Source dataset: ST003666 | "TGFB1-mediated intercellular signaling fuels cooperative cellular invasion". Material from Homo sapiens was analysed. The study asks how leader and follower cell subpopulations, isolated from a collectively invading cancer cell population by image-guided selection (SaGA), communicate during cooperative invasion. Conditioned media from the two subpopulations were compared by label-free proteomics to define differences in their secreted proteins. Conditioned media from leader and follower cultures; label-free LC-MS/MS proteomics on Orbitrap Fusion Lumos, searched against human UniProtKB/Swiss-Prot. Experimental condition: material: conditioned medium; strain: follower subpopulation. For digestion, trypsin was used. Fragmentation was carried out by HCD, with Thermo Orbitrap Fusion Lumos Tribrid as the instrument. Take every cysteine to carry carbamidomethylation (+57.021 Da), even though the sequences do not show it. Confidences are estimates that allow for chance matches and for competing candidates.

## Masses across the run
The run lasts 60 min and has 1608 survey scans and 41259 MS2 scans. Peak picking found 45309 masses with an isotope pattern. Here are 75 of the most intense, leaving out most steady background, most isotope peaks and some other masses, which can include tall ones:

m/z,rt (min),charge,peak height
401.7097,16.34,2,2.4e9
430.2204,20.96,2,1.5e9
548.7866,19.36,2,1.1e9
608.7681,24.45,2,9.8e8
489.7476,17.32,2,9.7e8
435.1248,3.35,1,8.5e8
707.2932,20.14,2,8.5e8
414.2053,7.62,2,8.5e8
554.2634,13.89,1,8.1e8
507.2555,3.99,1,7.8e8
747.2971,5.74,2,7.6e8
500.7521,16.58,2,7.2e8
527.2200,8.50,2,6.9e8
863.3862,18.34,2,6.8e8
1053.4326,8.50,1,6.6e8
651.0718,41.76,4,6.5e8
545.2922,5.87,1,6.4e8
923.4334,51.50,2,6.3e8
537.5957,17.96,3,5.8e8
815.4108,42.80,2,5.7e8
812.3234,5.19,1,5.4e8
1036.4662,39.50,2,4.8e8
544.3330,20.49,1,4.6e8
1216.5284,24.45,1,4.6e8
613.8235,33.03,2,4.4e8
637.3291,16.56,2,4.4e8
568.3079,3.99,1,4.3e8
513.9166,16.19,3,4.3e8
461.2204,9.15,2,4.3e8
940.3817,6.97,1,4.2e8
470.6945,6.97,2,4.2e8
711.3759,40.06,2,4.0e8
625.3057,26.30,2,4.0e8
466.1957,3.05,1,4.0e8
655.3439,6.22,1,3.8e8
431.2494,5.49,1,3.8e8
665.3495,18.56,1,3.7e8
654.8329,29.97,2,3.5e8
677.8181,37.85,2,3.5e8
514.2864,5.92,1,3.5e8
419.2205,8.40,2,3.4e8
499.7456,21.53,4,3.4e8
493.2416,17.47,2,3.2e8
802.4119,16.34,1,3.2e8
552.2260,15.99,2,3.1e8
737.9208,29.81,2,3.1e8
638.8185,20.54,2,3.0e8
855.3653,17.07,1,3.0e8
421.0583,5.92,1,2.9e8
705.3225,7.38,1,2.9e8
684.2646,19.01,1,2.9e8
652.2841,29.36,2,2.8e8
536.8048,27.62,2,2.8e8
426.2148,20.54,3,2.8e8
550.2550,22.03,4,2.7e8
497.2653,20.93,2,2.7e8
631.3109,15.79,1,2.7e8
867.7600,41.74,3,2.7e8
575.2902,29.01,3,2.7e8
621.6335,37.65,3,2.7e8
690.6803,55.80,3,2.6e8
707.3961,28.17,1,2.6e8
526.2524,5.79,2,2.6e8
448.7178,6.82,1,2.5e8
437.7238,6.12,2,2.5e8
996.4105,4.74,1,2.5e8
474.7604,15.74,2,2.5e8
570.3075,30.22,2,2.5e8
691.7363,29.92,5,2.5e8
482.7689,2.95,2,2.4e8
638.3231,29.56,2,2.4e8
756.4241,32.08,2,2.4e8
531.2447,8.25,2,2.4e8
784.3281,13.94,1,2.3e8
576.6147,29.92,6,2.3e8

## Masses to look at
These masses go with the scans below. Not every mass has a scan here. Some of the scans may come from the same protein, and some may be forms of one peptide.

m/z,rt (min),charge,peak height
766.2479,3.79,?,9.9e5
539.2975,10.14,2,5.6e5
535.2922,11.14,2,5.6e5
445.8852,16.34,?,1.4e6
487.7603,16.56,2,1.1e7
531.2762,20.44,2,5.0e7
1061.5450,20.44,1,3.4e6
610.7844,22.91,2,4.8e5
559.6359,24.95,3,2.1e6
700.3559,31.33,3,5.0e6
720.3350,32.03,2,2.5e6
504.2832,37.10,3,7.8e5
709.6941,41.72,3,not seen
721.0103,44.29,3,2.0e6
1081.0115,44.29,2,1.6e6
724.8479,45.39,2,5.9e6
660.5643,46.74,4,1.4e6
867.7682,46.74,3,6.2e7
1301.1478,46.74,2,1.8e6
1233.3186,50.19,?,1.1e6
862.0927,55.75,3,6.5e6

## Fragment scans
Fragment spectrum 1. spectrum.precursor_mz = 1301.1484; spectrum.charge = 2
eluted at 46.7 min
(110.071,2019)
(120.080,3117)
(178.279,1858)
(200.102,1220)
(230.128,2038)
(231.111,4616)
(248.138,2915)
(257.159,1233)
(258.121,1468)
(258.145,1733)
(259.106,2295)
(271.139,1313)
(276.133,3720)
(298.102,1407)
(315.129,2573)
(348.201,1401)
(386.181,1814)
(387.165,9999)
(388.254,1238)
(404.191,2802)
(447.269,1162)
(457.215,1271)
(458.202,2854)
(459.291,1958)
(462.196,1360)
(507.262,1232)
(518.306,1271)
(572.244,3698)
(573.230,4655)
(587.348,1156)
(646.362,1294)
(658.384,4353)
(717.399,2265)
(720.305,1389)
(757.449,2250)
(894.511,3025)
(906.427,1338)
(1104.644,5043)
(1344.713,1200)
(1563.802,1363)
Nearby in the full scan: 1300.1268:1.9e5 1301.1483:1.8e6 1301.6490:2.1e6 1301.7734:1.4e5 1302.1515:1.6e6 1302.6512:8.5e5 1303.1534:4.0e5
Peptide candidates:
1. QFQADFTSLSDQEPLHVAQALQK: 0.90
From: Plasminogen activator inhibitor 1 (SERPINE1, P05121)
Assigned peaks: Imm-H 110.07, Imm-F 120.08, QA internal 200.10, a2 248.14, y2-H2O 257.16, b2-H2O 258.12, y2-NH3 258.15, b2-NH3 259.11, AQA internal 271.14, b2 276.13, QAD internal 315.13, PLH internal 348.20, b3-H2O 386.18, b3-NH3 387.17, y3 388.25, b3 404.19, PLHV internal 447.27, b4-H2O 457.22, b4-NH3 458.20, y4 459.29, FQAD internal 462.20, PLHVA internal 518.31, b5-H2O 572.24, b5-NH3 573.23, y5 587.35, PLHVAQ internal 646.36, y6 658.38, y7 757.45, y8 894.51, y10 1104.64, y12-NH3 1344.71, y14 1563.80

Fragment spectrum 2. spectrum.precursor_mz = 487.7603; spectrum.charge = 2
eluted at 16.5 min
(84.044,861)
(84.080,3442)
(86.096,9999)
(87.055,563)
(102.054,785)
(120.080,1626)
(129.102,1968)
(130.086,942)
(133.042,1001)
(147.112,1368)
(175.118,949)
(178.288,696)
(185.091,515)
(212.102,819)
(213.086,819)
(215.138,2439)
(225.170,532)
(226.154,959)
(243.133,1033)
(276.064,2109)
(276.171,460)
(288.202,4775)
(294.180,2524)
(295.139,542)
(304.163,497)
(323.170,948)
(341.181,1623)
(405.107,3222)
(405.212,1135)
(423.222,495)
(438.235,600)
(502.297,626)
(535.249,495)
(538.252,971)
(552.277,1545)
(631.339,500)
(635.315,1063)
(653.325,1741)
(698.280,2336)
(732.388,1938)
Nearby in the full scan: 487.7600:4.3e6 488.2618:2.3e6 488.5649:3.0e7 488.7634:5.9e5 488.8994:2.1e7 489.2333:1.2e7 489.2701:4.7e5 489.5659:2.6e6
Peptide candidates:
1. LETEVDLR: 0.99
From: Plasminogen activator inhibitor 1 (SERPINE1, P05121)
Assigned peaks: Imm-E-H2O 84.04, Imm-L/I 86.10, Imm-E 102.05, y1 175.12, a2 215.14, b2 243.13, y2 288.20, y4 502.30, y5 631.34, y6 732.39

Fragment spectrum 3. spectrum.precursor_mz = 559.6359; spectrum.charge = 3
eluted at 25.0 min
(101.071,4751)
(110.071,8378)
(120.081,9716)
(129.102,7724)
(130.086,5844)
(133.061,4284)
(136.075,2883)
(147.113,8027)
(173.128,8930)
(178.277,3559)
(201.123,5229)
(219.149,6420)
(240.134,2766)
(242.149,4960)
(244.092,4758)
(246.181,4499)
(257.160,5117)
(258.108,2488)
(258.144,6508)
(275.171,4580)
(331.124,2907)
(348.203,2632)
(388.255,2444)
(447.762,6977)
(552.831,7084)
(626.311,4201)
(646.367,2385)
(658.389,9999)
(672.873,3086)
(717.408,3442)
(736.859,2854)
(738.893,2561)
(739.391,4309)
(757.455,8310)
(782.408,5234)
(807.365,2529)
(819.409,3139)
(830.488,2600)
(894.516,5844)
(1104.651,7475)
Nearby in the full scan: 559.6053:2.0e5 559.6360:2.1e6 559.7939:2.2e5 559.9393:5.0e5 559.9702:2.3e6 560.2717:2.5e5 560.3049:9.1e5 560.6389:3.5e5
Relative to scan 1, the neutral mass is about 924.40 Da lighter. The peaks in common include that scan's y3, y6, y7, y8 and y10.
Peptide candidates:
1. LSDQEPLHVAQALQK: 0.99
From: Plasminogen activator inhibitor 1 (SERPINE1, P05121)
Assigned peaks: Imm-Q 101.07, Imm-H 110.07, y1-H2O 129.10, y1-NH3 130.09, y1 147.11, a2 173.13, b2 201.12, LQ internal 242.15, DQ internal 244.09, y2-H2O 257.16, QE internal 258.11, y2-NH3 258.14, y2 275.17, SDQ internal 331.12, PLH internal 348.20, y3 388.26, y8(2+) 447.76, y10(2+) 552.83, PLHVAQ internal 646.37, y6 658.39, y12-NH3(2+) 672.87, y13(2+) 738.89, y13(2+) M+1 739.39, y7 757.46, y14(2+) 782.41, y8 894.52, y10 1104.65

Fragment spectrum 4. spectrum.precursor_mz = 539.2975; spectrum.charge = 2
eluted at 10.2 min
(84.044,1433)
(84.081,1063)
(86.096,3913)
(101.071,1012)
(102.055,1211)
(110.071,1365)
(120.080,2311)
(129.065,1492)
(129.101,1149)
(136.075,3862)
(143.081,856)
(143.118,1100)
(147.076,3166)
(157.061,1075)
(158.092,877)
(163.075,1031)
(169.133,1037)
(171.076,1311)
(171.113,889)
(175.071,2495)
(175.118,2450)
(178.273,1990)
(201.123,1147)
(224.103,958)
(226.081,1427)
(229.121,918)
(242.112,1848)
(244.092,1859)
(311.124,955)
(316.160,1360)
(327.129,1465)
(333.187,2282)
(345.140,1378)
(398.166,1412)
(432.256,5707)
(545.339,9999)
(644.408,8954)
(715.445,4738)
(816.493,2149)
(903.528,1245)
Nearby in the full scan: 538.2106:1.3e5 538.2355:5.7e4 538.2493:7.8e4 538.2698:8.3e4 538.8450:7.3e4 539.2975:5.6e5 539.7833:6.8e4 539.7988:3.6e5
Peptide candidates:
1. SSSTAVIVSAR: 0.99
From: Plasminogen activator inhibitor 1 (SERPINE1, P05121)
Assigned peaks: Imm-L/I 86.10, AV-CO internal 143.12, a2 147.08, b2-H2O 157.06, y1-NH3 158.09, AV internal 171.11, b2 175.07, y1 175.12, b3-H2O 244.09, y3-NH3 316.16, y3 333.19, b4-H2O 345.14, y4 432.26, y5 545.34, y6 644.41, y7 715.45, y8 816.49, y9 903.53

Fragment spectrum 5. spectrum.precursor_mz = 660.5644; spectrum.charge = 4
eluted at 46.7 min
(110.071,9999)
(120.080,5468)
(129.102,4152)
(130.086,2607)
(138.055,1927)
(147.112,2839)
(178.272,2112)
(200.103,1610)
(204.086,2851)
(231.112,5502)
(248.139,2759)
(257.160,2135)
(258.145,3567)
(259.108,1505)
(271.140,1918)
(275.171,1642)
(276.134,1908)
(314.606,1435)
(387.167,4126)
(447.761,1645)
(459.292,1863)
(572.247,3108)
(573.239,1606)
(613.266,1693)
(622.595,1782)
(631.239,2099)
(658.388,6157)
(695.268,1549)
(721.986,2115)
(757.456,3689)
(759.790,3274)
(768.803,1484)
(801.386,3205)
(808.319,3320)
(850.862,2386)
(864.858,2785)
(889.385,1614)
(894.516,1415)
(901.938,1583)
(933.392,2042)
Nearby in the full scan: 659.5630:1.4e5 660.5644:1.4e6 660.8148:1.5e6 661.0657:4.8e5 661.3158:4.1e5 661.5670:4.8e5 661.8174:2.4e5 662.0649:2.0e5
Peptide candidates:
1. QFQADFTSLSDQEPLHVAQALQK, carrying a calcium ion in place of two protons (+37.947 Da) at an undetermined site: 0.40
2. something unlisted: 0.60
From: Plasminogen activator inhibitor 1 (SERPINE1, P05121), if the peptide is right
Assigned peaks: Imm-H 110.07, Imm-F 120.08, y1-H2O 129.10, y1-NH3 130.09, y1 147.11, QA internal 200.10, a2 248.14, y2-H2O 257.16, y2-NH3 258.15, b2-NH3 259.11, AQA internal 271.14, y2 275.17, b2 276.13, b3-NH3 387.17, y8(2+) 447.76, y4 459.29, b5-H2O 572.25, y6 658.39, y7 757.46, y14(2+) 801.39, y8 894.52, b16-NH3(2+) 933.39

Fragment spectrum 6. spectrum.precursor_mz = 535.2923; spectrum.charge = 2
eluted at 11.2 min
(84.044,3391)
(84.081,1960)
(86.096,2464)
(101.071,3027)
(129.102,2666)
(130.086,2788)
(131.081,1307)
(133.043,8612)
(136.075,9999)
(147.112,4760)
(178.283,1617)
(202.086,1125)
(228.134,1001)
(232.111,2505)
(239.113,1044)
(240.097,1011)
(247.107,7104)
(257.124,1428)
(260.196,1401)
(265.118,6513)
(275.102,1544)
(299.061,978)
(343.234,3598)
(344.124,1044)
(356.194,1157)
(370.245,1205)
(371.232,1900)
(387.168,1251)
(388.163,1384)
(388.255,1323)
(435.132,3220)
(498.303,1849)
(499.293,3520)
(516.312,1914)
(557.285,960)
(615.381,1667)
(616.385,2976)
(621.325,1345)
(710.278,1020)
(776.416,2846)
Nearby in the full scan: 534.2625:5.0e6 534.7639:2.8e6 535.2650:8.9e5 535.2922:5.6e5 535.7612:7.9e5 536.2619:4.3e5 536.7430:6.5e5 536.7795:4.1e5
Peptide candidates:
1. SAQLISHWK: 0.35
2. QEFYQLLK at M+1: 0.05
3. something unlisted: 0.60
The evidence is split between these peptides.
From: Plasminogen activator inhibitor 1 (SERPINE1, P05121), if the peptide is right
Assigned peaks for the leading candidate: Imm-Q-NH3 84.04, Imm-K-NH3 84.08, Imm-L/I 86.10, Imm-Q 101.07, y1-H2O 129.10, y1-NH3 130.09, a2 131.08, y1 147.11, y4 557.29

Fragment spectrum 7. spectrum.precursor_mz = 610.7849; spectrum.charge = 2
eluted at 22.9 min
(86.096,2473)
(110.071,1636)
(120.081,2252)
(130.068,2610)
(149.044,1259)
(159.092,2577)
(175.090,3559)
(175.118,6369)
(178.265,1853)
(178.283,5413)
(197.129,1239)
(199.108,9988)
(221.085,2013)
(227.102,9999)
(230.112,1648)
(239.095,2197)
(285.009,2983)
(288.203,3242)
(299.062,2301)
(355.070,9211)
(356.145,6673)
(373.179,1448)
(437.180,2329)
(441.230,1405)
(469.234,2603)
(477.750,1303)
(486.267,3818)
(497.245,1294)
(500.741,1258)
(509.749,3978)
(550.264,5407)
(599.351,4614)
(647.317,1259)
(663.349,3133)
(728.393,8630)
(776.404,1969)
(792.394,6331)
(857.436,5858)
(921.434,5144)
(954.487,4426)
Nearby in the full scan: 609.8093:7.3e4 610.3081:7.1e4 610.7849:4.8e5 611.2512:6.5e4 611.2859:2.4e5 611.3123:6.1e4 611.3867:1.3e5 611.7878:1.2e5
Peptide candidates:
1. MAPEEIIM(ox)DR: 0.99
From: Plasminogen activator inhibitor 1 (SERPINE1, P05121)
Assigned peaks: Imm-L/I 86.10, a2 175.09, y1 175.12, PEE internal 356.15, y3 437.18, y8-CH4SO(2+) 477.75, y4-CH4SO 486.27, y8-H2O(2+) 500.74, y8(2+) 509.75, y4 550.26, y5-CH4SO 599.35, y5 663.35, y6-CH4SO 728.39, y6 792.39, y7-CH4SO 857.44, y7 921.43, y8-CH4SO 954.49

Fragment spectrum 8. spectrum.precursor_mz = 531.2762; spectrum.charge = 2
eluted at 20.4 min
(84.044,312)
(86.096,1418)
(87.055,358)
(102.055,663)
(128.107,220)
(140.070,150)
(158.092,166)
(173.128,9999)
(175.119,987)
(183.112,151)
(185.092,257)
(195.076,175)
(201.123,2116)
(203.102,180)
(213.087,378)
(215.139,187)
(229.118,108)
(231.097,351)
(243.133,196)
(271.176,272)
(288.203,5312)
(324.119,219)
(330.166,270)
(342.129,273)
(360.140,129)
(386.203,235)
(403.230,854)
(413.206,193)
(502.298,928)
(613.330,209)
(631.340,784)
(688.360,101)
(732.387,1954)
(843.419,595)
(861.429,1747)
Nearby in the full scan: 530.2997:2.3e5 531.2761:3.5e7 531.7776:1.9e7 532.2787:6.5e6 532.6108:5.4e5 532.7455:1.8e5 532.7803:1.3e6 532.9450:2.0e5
Against scan 2, this peptide measures about 87.03 Da heavier. Shared peaks include that scan's y1, y2, y4, y5 and y6. Moved by the same mass: scan 2's b2 to 330.17 (b3 here).
Peptide candidates:
1. SLETEVDLR: 0.99
From: Plasminogen activator inhibitor 1 (SERPINE1, P05121)
Assigned peaks: Imm-E-H2O 84.04, Imm-L/I 86.10, Imm-E 102.06, y1-NH3 158.09, a2 173.13, y1 175.12, b2-H2O 183.11, b2 201.12, ET-CO internal 203.10, ET-H2O internal 213.09, LE-CO internal 215.14, EV internal 229.12, ET internal 231.10, LE internal 243.13, y2-NH3 271.18, y2 288.20, b3 330.17, ETE-H2O internal 342.13, ETE internal 360.14, y3-NH3 386.20, y3 403.23, b4-H2O 413.21, y4 502.30, y5-H2O 613.33, y5 631.34, y6 732.39, y7-H2O 843.42, y7 861.43

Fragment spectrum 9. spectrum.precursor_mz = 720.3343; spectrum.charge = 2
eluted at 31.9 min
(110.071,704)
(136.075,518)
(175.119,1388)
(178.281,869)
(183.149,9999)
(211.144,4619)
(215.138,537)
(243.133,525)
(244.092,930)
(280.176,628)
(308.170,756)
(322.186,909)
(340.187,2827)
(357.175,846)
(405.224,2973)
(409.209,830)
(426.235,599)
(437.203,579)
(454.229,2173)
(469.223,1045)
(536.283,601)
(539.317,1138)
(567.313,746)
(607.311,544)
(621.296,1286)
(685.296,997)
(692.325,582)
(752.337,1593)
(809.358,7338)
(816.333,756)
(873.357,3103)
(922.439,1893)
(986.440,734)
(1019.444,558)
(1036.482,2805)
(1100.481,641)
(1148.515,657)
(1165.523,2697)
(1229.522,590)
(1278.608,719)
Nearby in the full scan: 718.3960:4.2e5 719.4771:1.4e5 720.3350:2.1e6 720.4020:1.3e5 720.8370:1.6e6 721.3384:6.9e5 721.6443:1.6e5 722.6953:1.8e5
Peptide candidates:
1. PLENLGMTDM(ox)FR: 0.99
From: Plasminogen activator inhibitor 1 (SERPINE1, P05121)
Assigned peaks: y1 175.12, a2 183.15, b2 211.14, LE-CO internal 215.14, LE internal 243.13, EN internal 244.09, y2 322.19, b3 340.19, LEN internal 357.18, y3-CH4SO 405.22, a4 426.24, b4-NH3 437.20, b4 454.23, y3 469.22, a5 539.32, b5 567.31, b6-NH3 607.31, y5-CH4SO 621.30, y5 685.30, y6-CH4SO 752.34, y7-CH4SO 809.36, y6 816.33, y7 873.36, y8-CH4SO 922.44, y8 986.44, y9-CH4SO 1036.48, y9 1100.48, y10-CH4SO 1165.52, y10 1229.52, y11-CH4SO 1278.61

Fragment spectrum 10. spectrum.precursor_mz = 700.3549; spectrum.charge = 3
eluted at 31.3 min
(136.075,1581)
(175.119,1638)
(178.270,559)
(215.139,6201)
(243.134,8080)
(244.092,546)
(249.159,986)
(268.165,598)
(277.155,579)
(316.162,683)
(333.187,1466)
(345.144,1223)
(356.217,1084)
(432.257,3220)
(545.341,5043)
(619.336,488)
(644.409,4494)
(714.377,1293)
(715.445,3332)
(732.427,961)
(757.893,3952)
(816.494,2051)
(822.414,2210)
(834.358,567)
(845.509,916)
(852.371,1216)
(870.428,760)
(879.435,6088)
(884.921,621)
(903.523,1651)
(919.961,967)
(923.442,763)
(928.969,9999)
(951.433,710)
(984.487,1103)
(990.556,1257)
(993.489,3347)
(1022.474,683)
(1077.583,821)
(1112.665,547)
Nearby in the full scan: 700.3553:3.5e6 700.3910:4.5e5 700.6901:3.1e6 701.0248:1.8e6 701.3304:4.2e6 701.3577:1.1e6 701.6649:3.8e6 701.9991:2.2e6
Peptide candidates: no confident match

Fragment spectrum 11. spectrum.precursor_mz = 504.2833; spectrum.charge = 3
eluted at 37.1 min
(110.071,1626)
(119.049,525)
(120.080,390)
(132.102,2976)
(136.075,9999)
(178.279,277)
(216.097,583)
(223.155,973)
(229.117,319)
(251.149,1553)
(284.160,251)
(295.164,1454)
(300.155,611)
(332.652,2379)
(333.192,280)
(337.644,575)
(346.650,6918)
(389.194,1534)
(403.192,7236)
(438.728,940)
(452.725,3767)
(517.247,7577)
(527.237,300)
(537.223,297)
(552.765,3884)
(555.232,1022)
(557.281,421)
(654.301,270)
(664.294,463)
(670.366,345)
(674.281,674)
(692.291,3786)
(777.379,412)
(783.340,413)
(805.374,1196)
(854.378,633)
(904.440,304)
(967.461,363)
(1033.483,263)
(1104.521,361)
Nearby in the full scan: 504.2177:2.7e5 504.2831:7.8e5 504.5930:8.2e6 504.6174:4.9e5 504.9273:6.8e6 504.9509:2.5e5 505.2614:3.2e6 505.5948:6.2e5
Peptide candidates:
1. TNILSAQLISHWK: 0.50
2. something unlisted: 0.50
From: Plasminogen activator inhibitor 1 (SERPINE1, P05121), if the peptide is right
Assigned peaks: Imm-H 110.07, b2 216.10, y2 333.19, y4 557.28, y5 670.37

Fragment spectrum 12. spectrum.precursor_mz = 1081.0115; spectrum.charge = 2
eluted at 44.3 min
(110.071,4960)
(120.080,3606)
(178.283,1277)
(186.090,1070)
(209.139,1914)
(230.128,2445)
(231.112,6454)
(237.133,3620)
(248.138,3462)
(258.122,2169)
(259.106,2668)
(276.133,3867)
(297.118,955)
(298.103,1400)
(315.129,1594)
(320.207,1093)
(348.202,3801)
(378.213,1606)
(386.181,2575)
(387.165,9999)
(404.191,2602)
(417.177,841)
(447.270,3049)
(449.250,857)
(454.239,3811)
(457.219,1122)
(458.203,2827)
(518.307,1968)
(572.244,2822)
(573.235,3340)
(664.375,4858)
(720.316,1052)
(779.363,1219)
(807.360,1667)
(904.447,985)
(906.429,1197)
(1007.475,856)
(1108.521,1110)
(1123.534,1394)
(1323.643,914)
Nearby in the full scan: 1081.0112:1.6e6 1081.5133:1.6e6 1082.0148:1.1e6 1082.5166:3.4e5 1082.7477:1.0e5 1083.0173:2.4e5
Relative to scan 1, this peptide measures about 440.27 Da lighter. Shared peaks include scan 1's b2 and b3. Moved by the same mass: that scan's y8 to 454.24 (y4 here), y10 to 664.38 (y6 here), y14 to 1123.53 (y10 here).
Peptide candidates:
1. QFQADFTSLSDQEPLHVAQ: 0.90
From: Plasminogen activator inhibitor 1 (SERPINE1, P05121)
Assigned peaks: Imm-H 110.07, Imm-F 120.08, HV-CO internal 209.14, HV internal 237.13, a2 248.14, b2-H2O 258.12, b2-NH3 259.11, b2 276.13, QAD internal 315.13, PLH internal 348.20, b3-H2O 386.18, b3-NH3 387.17, b3 404.19, PLHV internal 447.27, y4 454.24, b4-H2O 457.22, b4-NH3 458.20, PLHVA internal 518.31, b5-H2O 572.24, y6 664.38, y8-NH3 904.45, y10 1123.53, y12 1323.64

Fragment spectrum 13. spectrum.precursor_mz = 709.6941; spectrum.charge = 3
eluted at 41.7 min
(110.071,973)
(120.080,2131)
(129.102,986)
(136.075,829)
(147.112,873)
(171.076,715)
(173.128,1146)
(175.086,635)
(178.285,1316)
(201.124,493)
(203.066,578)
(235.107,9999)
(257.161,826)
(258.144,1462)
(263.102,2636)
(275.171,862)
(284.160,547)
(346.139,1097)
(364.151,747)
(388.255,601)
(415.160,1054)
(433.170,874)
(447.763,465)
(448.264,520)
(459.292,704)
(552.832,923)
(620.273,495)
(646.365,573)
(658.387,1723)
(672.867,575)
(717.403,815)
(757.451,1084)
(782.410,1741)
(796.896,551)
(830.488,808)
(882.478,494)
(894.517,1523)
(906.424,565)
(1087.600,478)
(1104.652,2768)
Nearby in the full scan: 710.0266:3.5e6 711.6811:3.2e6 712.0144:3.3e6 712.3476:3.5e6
Compared with scan 3, this peptide measures about 450.17 Da heavier. The peaks in common include scan 3's y3, y6, y7, y8, y8(2+), y10, y10(2+) and y14(2+).
Peptide candidates:
1. DFTSLSDQEPLHVAQALQK: 0.99
From: Plasminogen activator inhibitor 1 (SERPINE1, P05121)
Assigned peaks: Imm-H 110.07, Imm-F 120.08, y1-H2O 129.10, y1 147.11, SL-CO internal 173.13, SL internal 201.12, SD internal 203.07, a2 235.11, y2-H2O 257.16, y2-NH3 258.14, b2 263.10, y2 275.17, b3-H2O 346.14, b3 364.15, y3 388.26, b4-H2O 433.17, y8(2+) 447.76, y8(2+) M+1 448.26, y4 459.29, y10(2+) 552.83, PLHVAQ internal 646.37, y6 658.39, y12-NH3(2+) 672.87, y7 757.45, y14(2+) 782.41, y16(2+) 882.48, y8 894.52, y10 1104.65

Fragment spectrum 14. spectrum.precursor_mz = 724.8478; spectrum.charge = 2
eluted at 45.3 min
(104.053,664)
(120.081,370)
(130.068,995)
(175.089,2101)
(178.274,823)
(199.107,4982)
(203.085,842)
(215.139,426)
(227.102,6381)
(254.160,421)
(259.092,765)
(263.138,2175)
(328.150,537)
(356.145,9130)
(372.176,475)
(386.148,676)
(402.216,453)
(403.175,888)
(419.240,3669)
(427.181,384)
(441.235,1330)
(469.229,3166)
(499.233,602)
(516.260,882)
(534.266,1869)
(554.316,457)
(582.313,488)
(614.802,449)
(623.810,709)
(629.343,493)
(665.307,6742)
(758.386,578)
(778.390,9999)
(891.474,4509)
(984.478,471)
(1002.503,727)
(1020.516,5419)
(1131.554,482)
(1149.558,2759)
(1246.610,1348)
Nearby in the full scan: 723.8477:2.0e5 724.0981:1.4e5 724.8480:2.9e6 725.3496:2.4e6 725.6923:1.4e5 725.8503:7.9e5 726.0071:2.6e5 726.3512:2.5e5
Relative to scan 7, the neutral mass is about 228.13 Da heavier. Shifted by that mass: scan 7's y3 to 665.31 (y5 here), y4 to 778.39 (y6 here), y5 to 891.47 (y7 here), y6 to 1020.52 (y8 here), y7 to 1149.56 (y9 here).
Peptide candidates:
1. MAPEEIIMDRPF: 0.99
From: Plasminogen activator inhibitor 1 (SERPINE1, P05121)
Assigned peaks: Imm-M 104.05, Imm-F 120.08, a2 175.09, PE-CO internal 199.11, b2 203.09, PE internal 227.10, RP internal 254.16, EE internal 259.09, y2 263.14, PEE internal 356.15, EEI internal 372.18, y3-NH3 402.22, MDR internal 403.18, y3 419.24, APEE internal 427.18, PEEI internal 469.23, y4-H2O 516.26, y4 534.27, PEEII internal 582.31, y10-H2O(2+) 614.80, y10(2+) 623.81, y5 665.31, y6 778.39, y7 891.47, y8-H2O 1002.50, y8 1020.52, y9-H2O 1131.55, y9 1149.56, y10 1246.61

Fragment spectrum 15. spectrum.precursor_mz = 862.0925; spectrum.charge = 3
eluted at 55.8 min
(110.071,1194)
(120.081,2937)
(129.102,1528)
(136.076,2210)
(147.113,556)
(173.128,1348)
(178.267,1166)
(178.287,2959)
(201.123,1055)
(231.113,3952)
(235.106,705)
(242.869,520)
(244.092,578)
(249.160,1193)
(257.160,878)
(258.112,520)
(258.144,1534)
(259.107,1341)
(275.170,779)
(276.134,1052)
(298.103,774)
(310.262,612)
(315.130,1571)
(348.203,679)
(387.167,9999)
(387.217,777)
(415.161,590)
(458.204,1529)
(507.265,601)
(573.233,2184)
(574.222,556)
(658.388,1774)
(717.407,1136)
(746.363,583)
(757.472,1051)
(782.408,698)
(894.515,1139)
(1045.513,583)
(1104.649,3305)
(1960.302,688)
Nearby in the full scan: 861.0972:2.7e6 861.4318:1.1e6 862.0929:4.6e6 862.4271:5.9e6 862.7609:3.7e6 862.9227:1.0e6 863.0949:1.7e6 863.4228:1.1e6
Relative to scan 1, this peptide measures about 17.03 Da lighter. The peaks in common include that scan's y6, y8 and y10. Moved by the same mass: that scan's b2 to 259.11, b3 to 387.17.
Peptide candidates:
1. (pyro)-QFQADFTSLSDQEPLHVAQALQK: 0.90
From: Plasminogen activator inhibitor 1 (SERPINE1, P05121)
Assigned peaks: Imm-H 110.07, Imm-F 120.08, y1-H2O 129.10, y1 147.11, SL-CO internal 173.13, SL internal 201.12, a2 231.11, DQ internal 244.09, y2-H2O 257.16, y2-NH3 258.14, b2 259.11, y2 275.17, FQ internal 276.13, QAD internal 315.13, PLH internal 348.20, b3 387.17, b4 458.20, b5 573.23, y6 658.39, y14(2+) 782.41, y8 894.52, y10 1104.65

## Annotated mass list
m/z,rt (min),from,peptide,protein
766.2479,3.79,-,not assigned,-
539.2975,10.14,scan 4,SSSTAVIVSAR,SERPINE1
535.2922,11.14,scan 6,SAQLISHWK (only a guess),"SERPINE1, if the peptide is right"
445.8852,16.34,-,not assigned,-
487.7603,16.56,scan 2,LETEVDLR,SERPINE1
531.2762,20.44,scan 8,SLETEVDLR,SERPINE1
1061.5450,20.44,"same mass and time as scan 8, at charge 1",SLETEVDLR,SERPINE1
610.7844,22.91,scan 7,MAPEEIIM(ox)DR,SERPINE1
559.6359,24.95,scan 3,LSDQEPLHVAQALQK,SERPINE1
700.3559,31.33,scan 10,not assigned,-
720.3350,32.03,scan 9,PLENLGMTDM(ox)FR,SERPINE1
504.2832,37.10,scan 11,TNILSAQLISHWK (only a guess),"SERPINE1, if the peptide is right"
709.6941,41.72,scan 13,DFTSLSDQEPLHVAQALQK,SERPINE1
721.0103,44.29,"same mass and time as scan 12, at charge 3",QFQADFTSLSDQEPLHVAQ,SERPINE1
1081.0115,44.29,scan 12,QFQADFTSLSDQEPLHVAQ,SERPINE1
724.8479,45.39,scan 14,MAPEEIIMDRPF,SERPINE1
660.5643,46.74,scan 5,"QFQADFTSLSDQEPLHVAQALQK, carrying a calcium ion in place of two protons (+37.947 Da) at an undetermined site (only a guess)","SERPINE1, if the peptide is right"
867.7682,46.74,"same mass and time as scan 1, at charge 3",QFQADFTSLSDQEPLHVAQALQK,SERPINE1
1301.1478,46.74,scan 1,QFQADFTSLSDQEPLHVAQALQK,SERPINE1
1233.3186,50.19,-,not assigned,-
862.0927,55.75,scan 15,(pyro)-QFQADFTSLSDQEPLHVAQALQK,SERPINE1

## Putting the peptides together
- Scans 1, 2, 3, 4, 7, 8, 9, 12, 13, 14 and 15: 10 peptides of Plasminogen activator inhibitor 1 (SERPINE1, P05121). These scans cover residues 302-310, 312-346 and 359-381 of its 402 residues. Scans 5, 6 and 11 may belong here too.